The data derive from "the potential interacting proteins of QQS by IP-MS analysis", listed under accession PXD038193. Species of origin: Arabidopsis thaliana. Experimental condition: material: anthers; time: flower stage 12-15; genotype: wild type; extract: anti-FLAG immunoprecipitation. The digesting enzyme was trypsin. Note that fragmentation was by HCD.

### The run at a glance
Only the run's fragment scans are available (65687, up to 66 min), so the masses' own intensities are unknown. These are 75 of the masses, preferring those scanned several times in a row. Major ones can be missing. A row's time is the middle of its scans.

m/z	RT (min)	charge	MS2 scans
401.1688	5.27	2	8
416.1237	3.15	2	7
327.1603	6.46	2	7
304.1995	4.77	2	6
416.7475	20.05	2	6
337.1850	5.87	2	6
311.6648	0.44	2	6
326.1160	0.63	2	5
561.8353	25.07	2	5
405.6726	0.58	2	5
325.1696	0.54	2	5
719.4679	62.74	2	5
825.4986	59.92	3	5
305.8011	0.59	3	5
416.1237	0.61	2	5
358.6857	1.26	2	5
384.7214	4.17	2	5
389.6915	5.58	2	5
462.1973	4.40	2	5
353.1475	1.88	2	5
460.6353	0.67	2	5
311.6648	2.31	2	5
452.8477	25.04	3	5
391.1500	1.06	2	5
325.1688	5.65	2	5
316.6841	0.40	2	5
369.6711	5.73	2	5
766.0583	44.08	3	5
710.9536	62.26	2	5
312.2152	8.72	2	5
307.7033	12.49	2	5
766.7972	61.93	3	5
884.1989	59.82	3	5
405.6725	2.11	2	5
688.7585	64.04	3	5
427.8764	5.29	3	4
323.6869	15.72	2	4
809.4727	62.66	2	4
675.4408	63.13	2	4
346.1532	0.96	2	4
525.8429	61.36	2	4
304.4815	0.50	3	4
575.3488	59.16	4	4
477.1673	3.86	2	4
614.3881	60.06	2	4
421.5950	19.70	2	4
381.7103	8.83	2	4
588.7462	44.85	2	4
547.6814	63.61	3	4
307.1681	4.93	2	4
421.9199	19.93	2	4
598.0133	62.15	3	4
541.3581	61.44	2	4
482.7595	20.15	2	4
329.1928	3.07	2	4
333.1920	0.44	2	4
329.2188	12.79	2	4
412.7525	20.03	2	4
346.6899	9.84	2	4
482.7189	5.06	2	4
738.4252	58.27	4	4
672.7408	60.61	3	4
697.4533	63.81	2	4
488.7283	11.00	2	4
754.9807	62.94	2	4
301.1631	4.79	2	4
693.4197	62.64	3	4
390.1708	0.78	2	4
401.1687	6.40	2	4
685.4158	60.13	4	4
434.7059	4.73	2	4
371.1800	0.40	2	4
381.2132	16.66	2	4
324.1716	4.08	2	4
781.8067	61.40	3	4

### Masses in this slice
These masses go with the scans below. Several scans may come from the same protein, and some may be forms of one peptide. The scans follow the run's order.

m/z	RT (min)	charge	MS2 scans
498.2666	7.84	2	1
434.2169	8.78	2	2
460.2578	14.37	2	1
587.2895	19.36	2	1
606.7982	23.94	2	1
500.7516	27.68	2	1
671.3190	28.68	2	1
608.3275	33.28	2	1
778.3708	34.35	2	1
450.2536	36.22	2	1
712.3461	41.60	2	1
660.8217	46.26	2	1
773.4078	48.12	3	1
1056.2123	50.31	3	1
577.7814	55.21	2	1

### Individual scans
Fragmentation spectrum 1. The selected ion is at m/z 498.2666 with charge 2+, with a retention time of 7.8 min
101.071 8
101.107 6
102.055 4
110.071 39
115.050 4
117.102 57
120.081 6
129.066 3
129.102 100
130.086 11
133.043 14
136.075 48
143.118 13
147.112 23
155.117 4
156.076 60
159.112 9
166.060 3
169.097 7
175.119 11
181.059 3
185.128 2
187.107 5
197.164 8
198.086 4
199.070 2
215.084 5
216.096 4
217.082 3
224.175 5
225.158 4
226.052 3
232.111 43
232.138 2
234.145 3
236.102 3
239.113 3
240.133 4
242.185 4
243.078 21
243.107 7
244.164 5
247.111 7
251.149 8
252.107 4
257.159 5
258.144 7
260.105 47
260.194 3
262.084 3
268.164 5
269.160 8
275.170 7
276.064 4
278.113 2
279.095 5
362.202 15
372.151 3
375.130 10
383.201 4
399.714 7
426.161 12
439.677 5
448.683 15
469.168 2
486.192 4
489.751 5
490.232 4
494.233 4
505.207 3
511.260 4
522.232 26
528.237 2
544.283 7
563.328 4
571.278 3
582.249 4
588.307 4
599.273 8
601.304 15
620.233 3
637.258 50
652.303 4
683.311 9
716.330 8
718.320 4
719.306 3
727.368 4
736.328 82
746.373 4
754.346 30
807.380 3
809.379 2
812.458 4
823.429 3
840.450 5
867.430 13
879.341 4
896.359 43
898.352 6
Proposed peptide: KLAGDQNLH
Estimated probability: 0.99
Protein: hypothetical protein (AT9943_LOCUS19623, A0A7G2FBV7) (or a close relative)
Fragment matches:
- 101.071: imm(Q)
- 101.107: a1
- 110.071: imm(H)
- 156.076: y1
- 224.175: b2-H2O
- 225.158: b2-NH3
- 242.185: b2
- 251.149: y2-H2O
- 269.160: y2
- 372.151: int. AGDQ
- 383.201: y3
- 489.751: precursor-NH3++
- 494.233: y4-NH3
- 511.260: y4
- 683.311: y6
- 727.368: b7
- 736.328: y7-H2O
- 754.346: y7
- 812.458: a8
- 823.429: b8-NH3
- 840.450: b8
- 867.430: y8

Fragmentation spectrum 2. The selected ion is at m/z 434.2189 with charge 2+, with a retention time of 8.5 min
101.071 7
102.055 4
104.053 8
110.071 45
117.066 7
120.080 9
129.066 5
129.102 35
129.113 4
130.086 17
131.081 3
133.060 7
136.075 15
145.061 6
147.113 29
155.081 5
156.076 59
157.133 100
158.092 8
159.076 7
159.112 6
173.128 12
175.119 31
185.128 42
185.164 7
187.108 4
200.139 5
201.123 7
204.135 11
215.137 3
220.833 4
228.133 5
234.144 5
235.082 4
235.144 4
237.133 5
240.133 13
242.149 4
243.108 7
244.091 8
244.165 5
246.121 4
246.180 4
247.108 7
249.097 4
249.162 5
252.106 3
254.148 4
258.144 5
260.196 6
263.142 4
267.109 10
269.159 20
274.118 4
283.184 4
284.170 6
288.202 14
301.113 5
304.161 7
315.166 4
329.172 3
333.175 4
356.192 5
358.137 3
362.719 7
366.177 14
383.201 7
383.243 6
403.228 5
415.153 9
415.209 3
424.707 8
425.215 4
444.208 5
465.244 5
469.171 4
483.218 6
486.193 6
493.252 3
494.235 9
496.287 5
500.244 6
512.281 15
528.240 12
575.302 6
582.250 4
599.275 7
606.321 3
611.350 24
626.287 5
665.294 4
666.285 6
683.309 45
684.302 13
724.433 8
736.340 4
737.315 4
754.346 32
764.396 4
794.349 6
Against scan 1, the neutral mass is about 128.10 Da lighter. The peaks in common include scan 1's y1, y2, y3, y6 and y7. Shifted by that mass: that scan's b7 to 599.275 (b6 here).
Proposed peptide: LAGDQNLH
Estimated probability: 0.99
Protein: hypothetical protein (AT9943_LOCUS19623, A0A7G2FBV7) (or a close relative)
Fragment matches:
- 101.071: imm(Q)
- 110.071: imm(H)
- 129.066: int. AG
- 156.076: y1
- 157.133: a2
- 185.128: b2
- 200.139: int. NL-CO
- 228.133: int. NL
- 242.149: b3
- 243.108: int. QN
- 244.091: int. DQ
- 269.159: y2
- 301.113: int. GDQ
- 356.192: int. QNL
- 358.137: int. DQN
- 366.177: y3-NH3
- 383.201: y3
- 415.153: int. GDQN
- 425.215: precursor-H2O++
- 493.252: y4-H2O
- 494.235: y4-NH3
- 582.250: b6-NH3
- 599.275: b6
- 626.287: y5
- 665.294: y6-H2O
- 666.285: y6-NH3
- 683.309: y6
- 736.340: y7-H2O
- 737.315: y7-NH3
- 754.346: y7

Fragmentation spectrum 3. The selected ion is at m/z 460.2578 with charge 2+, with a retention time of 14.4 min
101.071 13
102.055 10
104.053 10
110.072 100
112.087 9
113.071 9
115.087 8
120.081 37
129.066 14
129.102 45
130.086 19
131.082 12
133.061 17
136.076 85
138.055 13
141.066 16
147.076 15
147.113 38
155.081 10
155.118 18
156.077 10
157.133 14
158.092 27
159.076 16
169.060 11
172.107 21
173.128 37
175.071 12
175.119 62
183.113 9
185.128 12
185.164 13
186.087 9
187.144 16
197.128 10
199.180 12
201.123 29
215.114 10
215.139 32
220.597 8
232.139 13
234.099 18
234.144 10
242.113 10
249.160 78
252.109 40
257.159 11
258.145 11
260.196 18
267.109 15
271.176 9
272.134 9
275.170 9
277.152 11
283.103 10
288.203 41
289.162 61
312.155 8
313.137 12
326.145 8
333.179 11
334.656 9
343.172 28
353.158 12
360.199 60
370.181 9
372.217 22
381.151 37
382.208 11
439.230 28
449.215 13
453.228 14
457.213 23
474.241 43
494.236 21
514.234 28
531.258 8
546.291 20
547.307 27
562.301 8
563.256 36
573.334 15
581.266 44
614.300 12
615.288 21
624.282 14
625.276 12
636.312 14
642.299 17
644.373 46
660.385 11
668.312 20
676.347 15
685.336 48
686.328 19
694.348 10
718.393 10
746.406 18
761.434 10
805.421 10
Proposed peptide: ASTITLGEK
Estimated probability: 0.85
Protein: Ubiquinol oxidase 1a, mitochondrial (AOX1A, Q39219)
Fragment matches:
- 102.055: imm(E)
- 129.102: y1-H2O
- 130.086: y1-NH3
- 131.082: a2
- 141.066: b2-H2O
- 147.113: y1
- 159.076: b2
- 242.113: b3-H2O
- 258.145: y2-H2O
- 333.179: y3
- 372.217: y7-H2O++
- 547.307: y5
- 644.373: b7
- 660.385: y6
- 761.434: y7

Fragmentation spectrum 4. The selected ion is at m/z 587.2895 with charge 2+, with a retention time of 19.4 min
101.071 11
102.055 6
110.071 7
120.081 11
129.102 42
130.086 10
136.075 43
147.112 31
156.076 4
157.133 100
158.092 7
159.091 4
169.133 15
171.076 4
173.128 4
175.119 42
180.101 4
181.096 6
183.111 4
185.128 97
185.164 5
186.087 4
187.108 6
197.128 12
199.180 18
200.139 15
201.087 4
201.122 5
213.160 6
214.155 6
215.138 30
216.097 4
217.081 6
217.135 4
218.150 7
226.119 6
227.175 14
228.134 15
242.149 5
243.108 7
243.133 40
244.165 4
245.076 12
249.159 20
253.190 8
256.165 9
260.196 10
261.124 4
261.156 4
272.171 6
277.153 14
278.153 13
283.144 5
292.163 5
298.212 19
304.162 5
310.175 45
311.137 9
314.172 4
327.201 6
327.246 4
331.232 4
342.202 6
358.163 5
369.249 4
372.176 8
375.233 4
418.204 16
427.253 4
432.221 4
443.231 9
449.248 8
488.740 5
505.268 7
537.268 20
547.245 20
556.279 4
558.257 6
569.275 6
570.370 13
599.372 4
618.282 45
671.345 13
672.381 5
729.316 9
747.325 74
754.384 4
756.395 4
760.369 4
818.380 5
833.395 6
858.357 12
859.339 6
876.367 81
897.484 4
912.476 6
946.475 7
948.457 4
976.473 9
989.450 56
Proposed peptide: ALLEEAENER
Estimated probability: 0.99
Protein: Ubiquinol oxidase 1a, mitochondrial (AOX1A, Q39219) (or a close relative)
Fragment matches:
- 102.055: imm(E)
- 157.133: a2
- 158.092: y1-NH3
- 175.119: y1
- 185.128: b2
- 199.180: int. LL-CO
- 201.087: int. EA
- 215.138: int. LE-CO
- 227.175: int. LL
- 243.133: int. LE
- 298.212: b3
- 304.162: y2
- 372.176: int. LEE
- 418.204: y3
- 427.253: b4
- 547.245: y4
- 618.282: y5
- 729.316: y6-H2O
- 747.325: y6
- 858.357: y7-H2O
- 859.339: y7-NH3
- 876.367: y7
- 989.450: y8

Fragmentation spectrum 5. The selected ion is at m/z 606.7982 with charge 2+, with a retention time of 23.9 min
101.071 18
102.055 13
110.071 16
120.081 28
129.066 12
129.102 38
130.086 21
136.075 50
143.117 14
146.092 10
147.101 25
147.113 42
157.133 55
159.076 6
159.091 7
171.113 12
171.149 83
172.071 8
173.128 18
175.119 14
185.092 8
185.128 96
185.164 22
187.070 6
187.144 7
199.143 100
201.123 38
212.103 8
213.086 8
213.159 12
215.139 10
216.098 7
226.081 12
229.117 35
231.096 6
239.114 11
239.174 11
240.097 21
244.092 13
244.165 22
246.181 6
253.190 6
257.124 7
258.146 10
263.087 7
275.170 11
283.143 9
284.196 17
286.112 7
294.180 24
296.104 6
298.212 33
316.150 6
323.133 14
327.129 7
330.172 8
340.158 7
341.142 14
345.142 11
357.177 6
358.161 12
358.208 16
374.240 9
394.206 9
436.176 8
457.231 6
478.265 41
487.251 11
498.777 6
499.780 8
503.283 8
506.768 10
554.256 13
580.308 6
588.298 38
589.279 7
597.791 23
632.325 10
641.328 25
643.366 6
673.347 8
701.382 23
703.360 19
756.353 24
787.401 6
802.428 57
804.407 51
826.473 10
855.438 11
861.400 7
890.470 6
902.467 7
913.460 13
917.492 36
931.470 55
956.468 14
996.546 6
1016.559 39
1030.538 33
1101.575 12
Proposed peptide: QQTVDYPSFK
Estimated probability: 0.99
Protein: hypothetical protein (AT9943_LOCUS19623, A0A7G2FBV7) (or a close relative)
Fragment matches:
- 101.071: a1
- 120.081: imm(F)
- 129.102: y1-H2O
- 130.086: y1-NH3
- 136.075: imm(Y)
- 147.113: y1
- 239.114: b2-H2O
- 240.097: b2-NH3
- 257.124: b2
- 294.180: y2
- 316.150: int. TVD
- 340.158: b3-H2O
- 341.142: b3-NH3
- 478.265: y4
- 554.256: b5-H2O
- 597.791: precursor-H2O++
- 641.328: y5
- 756.353: y6
- 956.468: y8

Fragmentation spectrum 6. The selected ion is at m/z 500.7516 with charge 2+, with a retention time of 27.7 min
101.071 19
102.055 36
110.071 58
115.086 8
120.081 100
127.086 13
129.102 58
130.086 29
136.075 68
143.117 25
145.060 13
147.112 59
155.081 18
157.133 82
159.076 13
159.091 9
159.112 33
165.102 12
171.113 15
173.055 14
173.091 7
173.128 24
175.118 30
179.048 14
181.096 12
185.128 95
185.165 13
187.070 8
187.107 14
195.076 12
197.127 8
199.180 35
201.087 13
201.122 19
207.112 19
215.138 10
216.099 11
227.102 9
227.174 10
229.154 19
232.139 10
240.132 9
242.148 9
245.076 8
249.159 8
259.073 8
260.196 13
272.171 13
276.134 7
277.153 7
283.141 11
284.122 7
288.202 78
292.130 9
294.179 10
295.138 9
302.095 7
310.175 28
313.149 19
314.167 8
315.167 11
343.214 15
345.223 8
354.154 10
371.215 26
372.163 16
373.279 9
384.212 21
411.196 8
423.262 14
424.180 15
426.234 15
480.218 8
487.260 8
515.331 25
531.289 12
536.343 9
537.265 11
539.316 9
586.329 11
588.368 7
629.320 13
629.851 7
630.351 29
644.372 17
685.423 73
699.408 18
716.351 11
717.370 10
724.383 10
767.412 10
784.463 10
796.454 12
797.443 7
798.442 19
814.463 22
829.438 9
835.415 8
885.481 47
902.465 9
Proposed peptide: DGEYLLYK
Estimated probability: 0.95
Protein: Glycosyl hydrolase family protein (BGLC3, A0A1P8B9U3)
Fragment matches:
- 102.055: imm(E)
- 129.102: y1-H2O
- 130.086: y1-NH3
- 136.075: imm(Y)
- 145.060: a2
- 147.112: y1
- 173.055: b2
- 302.095: b3
- 310.175: y2
- 423.262: y3
- 536.343: y4
- 699.408: y5

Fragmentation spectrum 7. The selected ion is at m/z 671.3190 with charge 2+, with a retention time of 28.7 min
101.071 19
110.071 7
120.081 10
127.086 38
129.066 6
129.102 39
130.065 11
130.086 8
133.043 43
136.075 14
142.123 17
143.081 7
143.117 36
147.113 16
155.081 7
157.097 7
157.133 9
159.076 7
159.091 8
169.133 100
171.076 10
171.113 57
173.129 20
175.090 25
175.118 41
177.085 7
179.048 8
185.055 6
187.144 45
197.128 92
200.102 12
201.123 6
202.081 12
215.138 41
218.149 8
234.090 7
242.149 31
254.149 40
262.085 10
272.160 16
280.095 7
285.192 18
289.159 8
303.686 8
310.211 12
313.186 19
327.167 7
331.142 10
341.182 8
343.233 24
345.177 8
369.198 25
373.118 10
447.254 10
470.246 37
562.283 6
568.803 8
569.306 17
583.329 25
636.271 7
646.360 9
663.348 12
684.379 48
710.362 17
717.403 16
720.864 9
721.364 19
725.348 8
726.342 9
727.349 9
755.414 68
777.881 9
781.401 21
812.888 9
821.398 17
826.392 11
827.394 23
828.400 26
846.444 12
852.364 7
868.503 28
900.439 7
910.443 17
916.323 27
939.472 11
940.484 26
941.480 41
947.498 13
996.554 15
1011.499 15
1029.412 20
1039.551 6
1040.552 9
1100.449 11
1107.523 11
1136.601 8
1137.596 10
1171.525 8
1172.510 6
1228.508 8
Proposed peptide: AVC(+57.02)TEAGM(+15.99)FALR
Estimated probability: 0.90
Protein: hypothetical protein (AT9943_LOCUS19623, A0A7G2FBV7) (or a close relative)
Fragment matches:
- 120.081: imm(F)
- 133.043: imm(C(cam))
- 143.117: a2
- 171.113: b2
- 175.118: y1
- 331.142: b3
- 710.362: y6
- 717.403: y7-CH4SO
- 781.401: y7
- 846.444: y8-CH4SO
- 910.443: y8
- 947.498: y9-CH4SO
- 1011.499: y9
- 1107.523: y10-CH4SO
- 1171.525: y10

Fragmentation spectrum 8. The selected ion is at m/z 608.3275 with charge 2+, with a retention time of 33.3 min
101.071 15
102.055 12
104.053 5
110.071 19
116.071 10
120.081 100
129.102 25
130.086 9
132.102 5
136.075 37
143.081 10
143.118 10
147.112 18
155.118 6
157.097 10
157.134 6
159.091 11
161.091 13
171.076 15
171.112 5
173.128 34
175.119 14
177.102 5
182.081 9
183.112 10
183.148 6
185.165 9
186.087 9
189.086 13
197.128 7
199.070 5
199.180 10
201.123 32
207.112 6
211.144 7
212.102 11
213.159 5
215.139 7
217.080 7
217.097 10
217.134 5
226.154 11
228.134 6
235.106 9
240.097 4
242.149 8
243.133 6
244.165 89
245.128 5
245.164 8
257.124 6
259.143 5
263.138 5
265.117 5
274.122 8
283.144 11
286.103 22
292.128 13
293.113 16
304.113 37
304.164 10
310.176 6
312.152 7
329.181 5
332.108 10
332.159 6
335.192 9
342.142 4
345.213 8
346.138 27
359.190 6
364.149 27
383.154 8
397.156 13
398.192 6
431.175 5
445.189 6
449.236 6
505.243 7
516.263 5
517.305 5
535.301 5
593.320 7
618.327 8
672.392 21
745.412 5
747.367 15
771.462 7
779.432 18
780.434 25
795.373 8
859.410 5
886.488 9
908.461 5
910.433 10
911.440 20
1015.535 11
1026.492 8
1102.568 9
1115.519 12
Proposed peptide: LSEDVSLLDPK
Estimated probability: 0.99
Protein: YTH domain-containing protein ECT3 (ECT3, F4K1Z0)
Fragment matches:
- 102.055: imm(E)
- 129.102: y1-H2O
- 130.086: y1-NH3
- 147.112: y1
- 173.128: a2
- 183.112: b2-H2O
- 201.123: b2
- 226.154: y2-H2O
- 244.165: y2
- 312.152: b3-H2O
- 332.108: int. SED
- 359.190: y3
- 431.175: int. SEDV
- 445.189: b4
- 672.392: y6
- 771.462: y7
- 886.488: y8
- 1015.535: y9
- 1102.568: y10

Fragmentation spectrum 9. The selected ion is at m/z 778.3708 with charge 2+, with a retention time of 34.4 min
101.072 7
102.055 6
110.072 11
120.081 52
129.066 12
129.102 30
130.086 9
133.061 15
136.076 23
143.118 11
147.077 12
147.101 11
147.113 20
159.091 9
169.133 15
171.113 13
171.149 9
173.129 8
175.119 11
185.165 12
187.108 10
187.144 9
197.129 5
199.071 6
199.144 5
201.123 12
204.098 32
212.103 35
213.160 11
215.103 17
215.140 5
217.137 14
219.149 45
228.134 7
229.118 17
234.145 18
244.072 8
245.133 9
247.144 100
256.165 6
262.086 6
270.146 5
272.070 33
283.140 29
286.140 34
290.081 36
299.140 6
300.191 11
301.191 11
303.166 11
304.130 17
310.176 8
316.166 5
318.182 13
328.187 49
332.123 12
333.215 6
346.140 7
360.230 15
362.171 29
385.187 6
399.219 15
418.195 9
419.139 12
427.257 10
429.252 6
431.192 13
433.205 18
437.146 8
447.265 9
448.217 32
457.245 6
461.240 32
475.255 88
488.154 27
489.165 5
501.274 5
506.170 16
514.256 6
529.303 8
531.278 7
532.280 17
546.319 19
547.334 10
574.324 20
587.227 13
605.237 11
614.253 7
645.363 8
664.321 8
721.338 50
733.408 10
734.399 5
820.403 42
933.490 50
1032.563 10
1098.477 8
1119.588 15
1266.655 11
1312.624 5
Proposed peptide: EC(+57.02)FSVIVGSDEVSK
Estimated probability: 0.99
Protein: Bifunctional riboflavin kinase/FMN phosphatase (FHY, Q84MD8)
Fragment matches:
- 102.055: a1
- 120.081: imm(F)
- 129.102: y1-H2O
- 130.086: y1-NH3
- 147.113: y1
- 234.145: y2
- 262.086: a2
- 272.070: b2-H2O
- 290.081: b2
- 300.191: int. SVI
- 333.215: y3
- 419.139: b3-H2O
- 437.146: b3
- 506.170: b4-H2O
- 605.237: b5-H2O
- 664.321: y6
- 721.338: y7
- 820.403: y8
- 933.490: y9
- 1032.563: y10
- 1119.588: y11
- 1266.655: y12

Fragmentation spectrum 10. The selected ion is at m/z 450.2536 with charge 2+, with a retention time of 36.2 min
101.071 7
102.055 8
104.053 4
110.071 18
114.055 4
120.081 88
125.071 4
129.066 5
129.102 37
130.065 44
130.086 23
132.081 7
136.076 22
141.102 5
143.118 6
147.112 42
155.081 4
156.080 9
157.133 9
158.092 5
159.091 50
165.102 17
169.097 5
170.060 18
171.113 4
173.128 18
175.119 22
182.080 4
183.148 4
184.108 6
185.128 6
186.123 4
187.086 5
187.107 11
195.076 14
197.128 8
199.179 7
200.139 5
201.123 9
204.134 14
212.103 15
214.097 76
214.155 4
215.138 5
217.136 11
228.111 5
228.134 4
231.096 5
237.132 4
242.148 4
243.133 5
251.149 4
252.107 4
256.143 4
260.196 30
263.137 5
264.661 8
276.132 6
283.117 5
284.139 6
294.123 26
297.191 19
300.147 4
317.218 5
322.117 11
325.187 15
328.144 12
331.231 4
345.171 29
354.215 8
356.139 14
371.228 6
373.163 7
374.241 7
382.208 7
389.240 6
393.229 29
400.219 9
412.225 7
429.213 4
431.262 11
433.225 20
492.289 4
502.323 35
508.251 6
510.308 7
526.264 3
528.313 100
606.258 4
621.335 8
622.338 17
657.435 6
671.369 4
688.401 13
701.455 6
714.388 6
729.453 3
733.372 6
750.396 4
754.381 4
Proposed peptide: NPWLELK
Estimated probability: 0.99
Protein: ISWI chromatin-remodeling complex ATPase CHR11 (CHR11, Q8RWY3) (or a close relative)
Fragment matches:
- 102.055: imm(E)
- 129.102: y1-H2O
- 130.086: y1-NH3
- 147.112: y1
- 159.091: imm(W)
- 184.108: a2
- 195.076: b2-NH3
- 212.103: b2
- 260.196: y2
- 371.228: y3-H2O
- 389.240: y3
- 393.229: y6++
- 429.213: int. WLE
- 502.323: y4
- 526.264: int. PWLE
- 671.369: y5-NH3
- 688.401: y5
Likely co-fragmented peptide: WWPGGLGK (2+), giving y2 204.134, y3 317.218, b2 373.163, y4 374.241, y5 431.262, y6 528.313, y7 714.388

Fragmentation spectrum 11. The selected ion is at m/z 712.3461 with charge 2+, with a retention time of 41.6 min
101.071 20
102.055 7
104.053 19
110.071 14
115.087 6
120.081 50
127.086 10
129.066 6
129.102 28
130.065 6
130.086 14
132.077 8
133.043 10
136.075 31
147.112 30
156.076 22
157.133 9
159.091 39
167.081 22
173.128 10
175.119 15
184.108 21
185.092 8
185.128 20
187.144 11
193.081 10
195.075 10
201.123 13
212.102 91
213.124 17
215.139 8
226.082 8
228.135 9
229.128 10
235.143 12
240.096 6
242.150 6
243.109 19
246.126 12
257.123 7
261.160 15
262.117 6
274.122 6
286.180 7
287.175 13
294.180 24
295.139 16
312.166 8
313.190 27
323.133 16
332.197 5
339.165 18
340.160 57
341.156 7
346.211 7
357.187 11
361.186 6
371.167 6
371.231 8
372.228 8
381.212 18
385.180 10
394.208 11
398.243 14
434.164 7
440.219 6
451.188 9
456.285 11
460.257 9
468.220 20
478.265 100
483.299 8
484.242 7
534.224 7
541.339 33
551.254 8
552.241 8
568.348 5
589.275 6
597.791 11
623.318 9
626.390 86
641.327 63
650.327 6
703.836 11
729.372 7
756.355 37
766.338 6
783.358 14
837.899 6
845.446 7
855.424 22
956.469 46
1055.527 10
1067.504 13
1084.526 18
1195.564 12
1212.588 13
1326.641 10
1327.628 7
Relative to scan 5, this peptide measures about 211.10 Da heavier. Shared peaks include scan 5's y1, y2, y4, y5, y6 and y8. Shifted by that mass: that scan's b2 to 468.220 (b4 here).
Proposed peptide: PNQQTVDYPSFK
Estimated probability: 0.99
Protein: hypothetical protein (AT9943_LOCUS19623, A0A7G2FBV7) (or a close relative)
Fragment matches:
- 101.071: imm(Q)
- 120.081: imm(F)
- 129.102: y1-H2O
- 130.086: y1-NH3
- 136.075: imm(Y)
- 147.112: y1
- 167.081: int. PS-H2O
- 173.128: int. TV-CO
- 184.108: a2
- 185.092: int. PS
- 195.075: b2-NH3
- 201.123: int. TV
- 212.102: b2
- 229.128: int. QQ-CO
- 243.109: int. NQ
- 257.123: int. QQ
- 294.180: y2
- 312.166: a3
- 323.133: b3-NH3
- 340.160: b3
- 371.167: int. NQQ
- 381.212: y3
- 451.188: b4-NH3
- 460.257: y4-H2O
- 468.220: b4
- 478.265: y4
- 551.254: b5-H2O
- 552.241: b5-NH3
- 597.791: y10-H2O++
- 623.318: y5-H2O
- 641.327: y5
- 650.327: b6-H2O
- 703.836: precursor-NH3++
- 756.355: y6
- 766.338: b7-NH3
- 783.358: b7
- 855.424: y7
- 956.469: y8
- 1067.504: y9-NH3
- 1084.526: y9
- 1195.564: y10-NH3
- 1212.588: y10

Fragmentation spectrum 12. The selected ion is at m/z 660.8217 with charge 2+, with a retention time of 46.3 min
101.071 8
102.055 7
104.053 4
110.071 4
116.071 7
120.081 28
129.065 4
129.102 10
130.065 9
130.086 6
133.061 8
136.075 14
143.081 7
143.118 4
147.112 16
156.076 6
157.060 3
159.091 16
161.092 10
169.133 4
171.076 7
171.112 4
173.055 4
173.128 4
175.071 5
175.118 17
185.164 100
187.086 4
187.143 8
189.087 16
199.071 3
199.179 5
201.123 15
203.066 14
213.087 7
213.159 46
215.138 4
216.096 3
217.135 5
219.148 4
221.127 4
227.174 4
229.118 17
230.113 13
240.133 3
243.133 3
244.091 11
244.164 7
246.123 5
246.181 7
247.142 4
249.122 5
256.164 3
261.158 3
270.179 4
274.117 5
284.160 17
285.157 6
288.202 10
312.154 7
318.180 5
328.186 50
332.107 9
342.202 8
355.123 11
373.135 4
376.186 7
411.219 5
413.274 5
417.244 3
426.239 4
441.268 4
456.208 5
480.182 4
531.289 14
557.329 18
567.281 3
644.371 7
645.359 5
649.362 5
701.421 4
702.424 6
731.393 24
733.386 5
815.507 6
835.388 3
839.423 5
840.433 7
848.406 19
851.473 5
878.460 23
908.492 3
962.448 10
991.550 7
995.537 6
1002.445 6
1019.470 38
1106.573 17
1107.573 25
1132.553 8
Proposed peptide: STLGNWMNEIR
Estimated probability: 0.99
Protein: ISWI chromatin-remodeling complex ATPase CHR11 (CHR11, Q8RWY3) (or a close relative)
Fragment matches:
- 102.055: imm(E)
- 104.053: imm(M)
- 159.091: imm(W)
- 161.092: a2
- 171.076: b2-H2O
- 175.118: y1
- 189.087: b2
- 284.160: b3-H2O
- 285.157: int. LGN
- 288.202: y2
- 417.244: y3
- 456.208: b5-NH3
- 531.289: y4
- 848.406: y6
- 962.448: y7
- 1002.445: y8-NH3
- 1019.470: y8
- 1132.553: y9

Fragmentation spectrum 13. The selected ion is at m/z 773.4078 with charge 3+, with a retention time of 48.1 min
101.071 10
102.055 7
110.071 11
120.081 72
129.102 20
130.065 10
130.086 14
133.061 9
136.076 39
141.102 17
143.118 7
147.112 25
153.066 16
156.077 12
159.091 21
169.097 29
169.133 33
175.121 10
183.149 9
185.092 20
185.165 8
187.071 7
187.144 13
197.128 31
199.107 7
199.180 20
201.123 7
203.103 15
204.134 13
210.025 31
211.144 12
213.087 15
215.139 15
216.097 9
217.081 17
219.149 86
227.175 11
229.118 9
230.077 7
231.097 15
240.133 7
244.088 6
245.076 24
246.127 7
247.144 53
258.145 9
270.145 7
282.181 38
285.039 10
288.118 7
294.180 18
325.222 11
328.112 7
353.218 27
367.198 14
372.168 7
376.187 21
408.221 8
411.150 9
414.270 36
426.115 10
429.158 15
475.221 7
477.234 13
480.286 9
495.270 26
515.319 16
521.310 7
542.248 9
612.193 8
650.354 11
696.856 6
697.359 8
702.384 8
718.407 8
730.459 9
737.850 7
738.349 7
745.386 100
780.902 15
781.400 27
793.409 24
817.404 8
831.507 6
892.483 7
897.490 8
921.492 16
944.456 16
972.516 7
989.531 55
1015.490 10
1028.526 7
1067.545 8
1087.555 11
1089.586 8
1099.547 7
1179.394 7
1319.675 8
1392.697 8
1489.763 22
Proposed peptide: FVETPALAPPEVHIDIADQQK
Estimated probability: 0.99
Protein: hypothetical protein (AT9943_LOCUS19623, A0A7G2FBV7)
Fragment matches:
- 101.071: imm(Q)
- 102.055: imm(E)
- 110.071: imm(H)
- 120.081: imm(F)
- 129.102: y1-H2O
- 130.086: y1-NH3
- 147.112: y1
- 219.149: a2
- 247.144: b2
- 258.145: y2-NH3
- 270.145: int. TPA
- 282.181: int. PAL
- 353.218: int. PALA
- 376.187: b3
- 477.234: b4
- 696.856: y12++
- 697.359: y12++ isotope
- 702.384: y6
- 745.386: y13++
- 780.902: y14++
- 781.400: y14++ isotope
- 817.404: y7
- 921.492: y17++
- 1067.545: y9
- 1392.697: y12
- 1489.763: y13

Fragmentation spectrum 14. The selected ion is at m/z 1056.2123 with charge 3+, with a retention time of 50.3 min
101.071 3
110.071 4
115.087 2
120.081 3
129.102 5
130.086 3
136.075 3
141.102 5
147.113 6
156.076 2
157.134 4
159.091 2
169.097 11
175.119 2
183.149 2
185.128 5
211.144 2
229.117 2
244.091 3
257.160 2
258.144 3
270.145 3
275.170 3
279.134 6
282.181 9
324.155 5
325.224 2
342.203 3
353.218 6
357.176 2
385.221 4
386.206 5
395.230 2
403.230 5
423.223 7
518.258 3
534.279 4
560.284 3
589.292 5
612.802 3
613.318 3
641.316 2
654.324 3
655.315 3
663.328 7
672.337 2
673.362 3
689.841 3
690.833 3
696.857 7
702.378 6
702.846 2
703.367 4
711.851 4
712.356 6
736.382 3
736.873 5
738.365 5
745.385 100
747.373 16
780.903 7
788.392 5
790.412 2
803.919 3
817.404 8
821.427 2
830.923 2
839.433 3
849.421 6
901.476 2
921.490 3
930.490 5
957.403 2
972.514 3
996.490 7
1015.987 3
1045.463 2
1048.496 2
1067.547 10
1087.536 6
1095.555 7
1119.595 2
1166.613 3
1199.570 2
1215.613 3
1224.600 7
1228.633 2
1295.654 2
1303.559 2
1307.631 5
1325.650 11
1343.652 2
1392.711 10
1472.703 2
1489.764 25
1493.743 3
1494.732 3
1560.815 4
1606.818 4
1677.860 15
Relative to scan 13, the neutral mass is about 848.41 Da heavier. Shared peaks include scan 13's y7, y9, y12, y12++, y13, y13++, y14++ and y17++. Shifted by that mass: that scan's b2 to 1095.555 (b10 here), b3 to 1224.600 (b11 here), b4 to 1325.650 (b12 here).
Proposed peptide: LAGDQNLHFVETPALAPPEVHIDIADQQK
Estimated probability: 0.99
Protein: hypothetical protein (AT9943_LOCUS19623, A0A7G2FBV7)
Fragment matches:
- 101.071: imm(Q)
- 110.071: imm(H)
- 120.081: imm(F)
- 129.102: y1-H2O
- 130.086: y1-NH3
- 141.102: int. PA-CO
- 147.113: y1
- 157.134: a2
- 169.097: int. PA
- 185.128: b2
- 229.117: int. VE
- 244.091: int. DQ
- 257.160: y2-H2O
- 258.144: y2-NH3
- 270.145: int. TPA
- 275.170: y2
- 282.181: int. PAL
- 324.155: int. PPE
- 342.203: int. IDI
- 353.218: int. PALA
- 357.176: b4
- 385.221: y3-H2O
- 386.206: y3-NH3
- 403.230: y3
- 423.223: int. PPEV
- 518.258: y4
- 534.279: y9++
- 560.284: int. PPEVH
- 589.292: y5
- 612.802: b11++
- 654.324: b12-H2O++
- 663.328: b12++
- 673.362: int. PPEVHI
- 696.857: y12++
- 702.378: y6
- 702.846: b13-H2O++
- 711.851: b13++
- 712.356: b7
- 736.382: y13-H2O++
- 736.873: y13-NH3++
- 738.365: b14-H2O++
- 745.385: y13++
- 747.373: b14++
- 780.903: y14++
- 803.919: b15++
- 817.404: y7
- 821.427: a8
- 830.923: b16-NH3++
- 839.433: b16++
- 849.421: b8
- 921.490: y17++
- 930.490: y8
- 996.490: b9
- 1067.547: y9
- 1095.555: b10
- 1166.613: y10
- 1224.600: b11
- 1295.654: y11
- 1307.631: b12-H2O
- 1325.650: b12
- 1392.711: y12
- 1489.764: y13
- 1493.743: b14
- 1560.815: y14
- 1606.818: b15
- 1677.860: b16

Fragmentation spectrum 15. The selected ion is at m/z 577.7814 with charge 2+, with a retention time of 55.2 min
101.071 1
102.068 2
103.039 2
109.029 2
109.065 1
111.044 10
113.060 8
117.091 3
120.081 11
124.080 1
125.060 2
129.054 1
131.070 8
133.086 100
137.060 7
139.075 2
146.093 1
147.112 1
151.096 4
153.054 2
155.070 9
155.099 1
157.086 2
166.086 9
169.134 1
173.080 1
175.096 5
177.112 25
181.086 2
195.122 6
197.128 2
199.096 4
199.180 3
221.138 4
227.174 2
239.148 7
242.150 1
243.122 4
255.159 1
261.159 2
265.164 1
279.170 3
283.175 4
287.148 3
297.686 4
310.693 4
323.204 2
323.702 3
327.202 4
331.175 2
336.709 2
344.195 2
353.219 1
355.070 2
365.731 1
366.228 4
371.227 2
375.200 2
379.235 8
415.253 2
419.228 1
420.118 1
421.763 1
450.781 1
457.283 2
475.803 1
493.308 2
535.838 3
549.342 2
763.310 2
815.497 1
Proposed peptide: SDGC(+57.02)PVFLLF
Estimated probability: 0.65
Protein: YTH domain-containing protein ECT3 (ECT3, F4K1Z0), if the peptide is right
Fragment matches:
- 120.081: imm(F)
- 166.086: y1
- 261.159: y2-H2O
- 279.170: y2
- 420.118: b4
- 763.310: b7

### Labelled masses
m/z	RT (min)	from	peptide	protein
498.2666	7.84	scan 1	KLAGDQNLH	hypothetical protein (A0A7G2FBV7) (or a close relative)
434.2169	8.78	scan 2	LAGDQNLH	hypothetical protein (A0A7G2FBV7) (or a close relative)
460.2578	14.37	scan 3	ASTITLGEK	AOX1A
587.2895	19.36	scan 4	ALLEEAENER	AOX1A (or a close relative)
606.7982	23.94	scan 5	QQTVDYPSFK	hypothetical protein (A0A7G2FBV7) (or a close relative)
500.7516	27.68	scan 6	DGEYLLYK	BGLC3
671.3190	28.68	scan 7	AVC(+57.02)TEAGM(+15.99)FALR	hypothetical protein (A0A7G2FBV7) (or a close relative)
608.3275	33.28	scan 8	LSEDVSLLDPK	ECT3
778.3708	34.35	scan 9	EC(+57.02)FSVIVGSDEVSK	FHY
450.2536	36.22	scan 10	NPWLELK	CHR11 (or a close relative)
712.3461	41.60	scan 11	PNQQTVDYPSFK	hypothetical protein (A0A7G2FBV7) (or a close relative)
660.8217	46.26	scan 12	STLGNWMNEIR	CHR11 (or a close relative)
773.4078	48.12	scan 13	FVETPALAPPEVHIDIADQQK	hypothetical protein (A0A7G2FBV7)
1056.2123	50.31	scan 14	LAGDQNLHFVETPALAPPEVHIDIADQQK	hypothetical protein (A0A7G2FBV7)
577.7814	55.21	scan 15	SDGC(+57.02)PVFLLF (uncertain)	ECT3, if the peptide is right

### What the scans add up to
- Scans 1, 2, 5, 7, 11, 13 and 14: 7 peptides of hypothetical protein (AT9943_LOCUS19623, A0A7G2FBV7). These scans cover residues 353-364, 403-414 and 569-598 of its 620 residues. 5 of the peptides could also come from a close relative.
- Scans 3 and 4: 2 peptides of Ubiquinol oxidase 1a, mitochondrial (AOX1A, Q39219). These scans cover residues 63-71 and 214-223 of its 354 residues. 1 of the peptides could also come from a close relative.
- Scans 10 and 12: 2 peptides of ISWI chromatin-remodeling complex ATPase CHR11 (CHR11, Q8RWY3). These scans cover residues 248-258 and 930-936 of its 1056 residues. Each could also come from a close relative.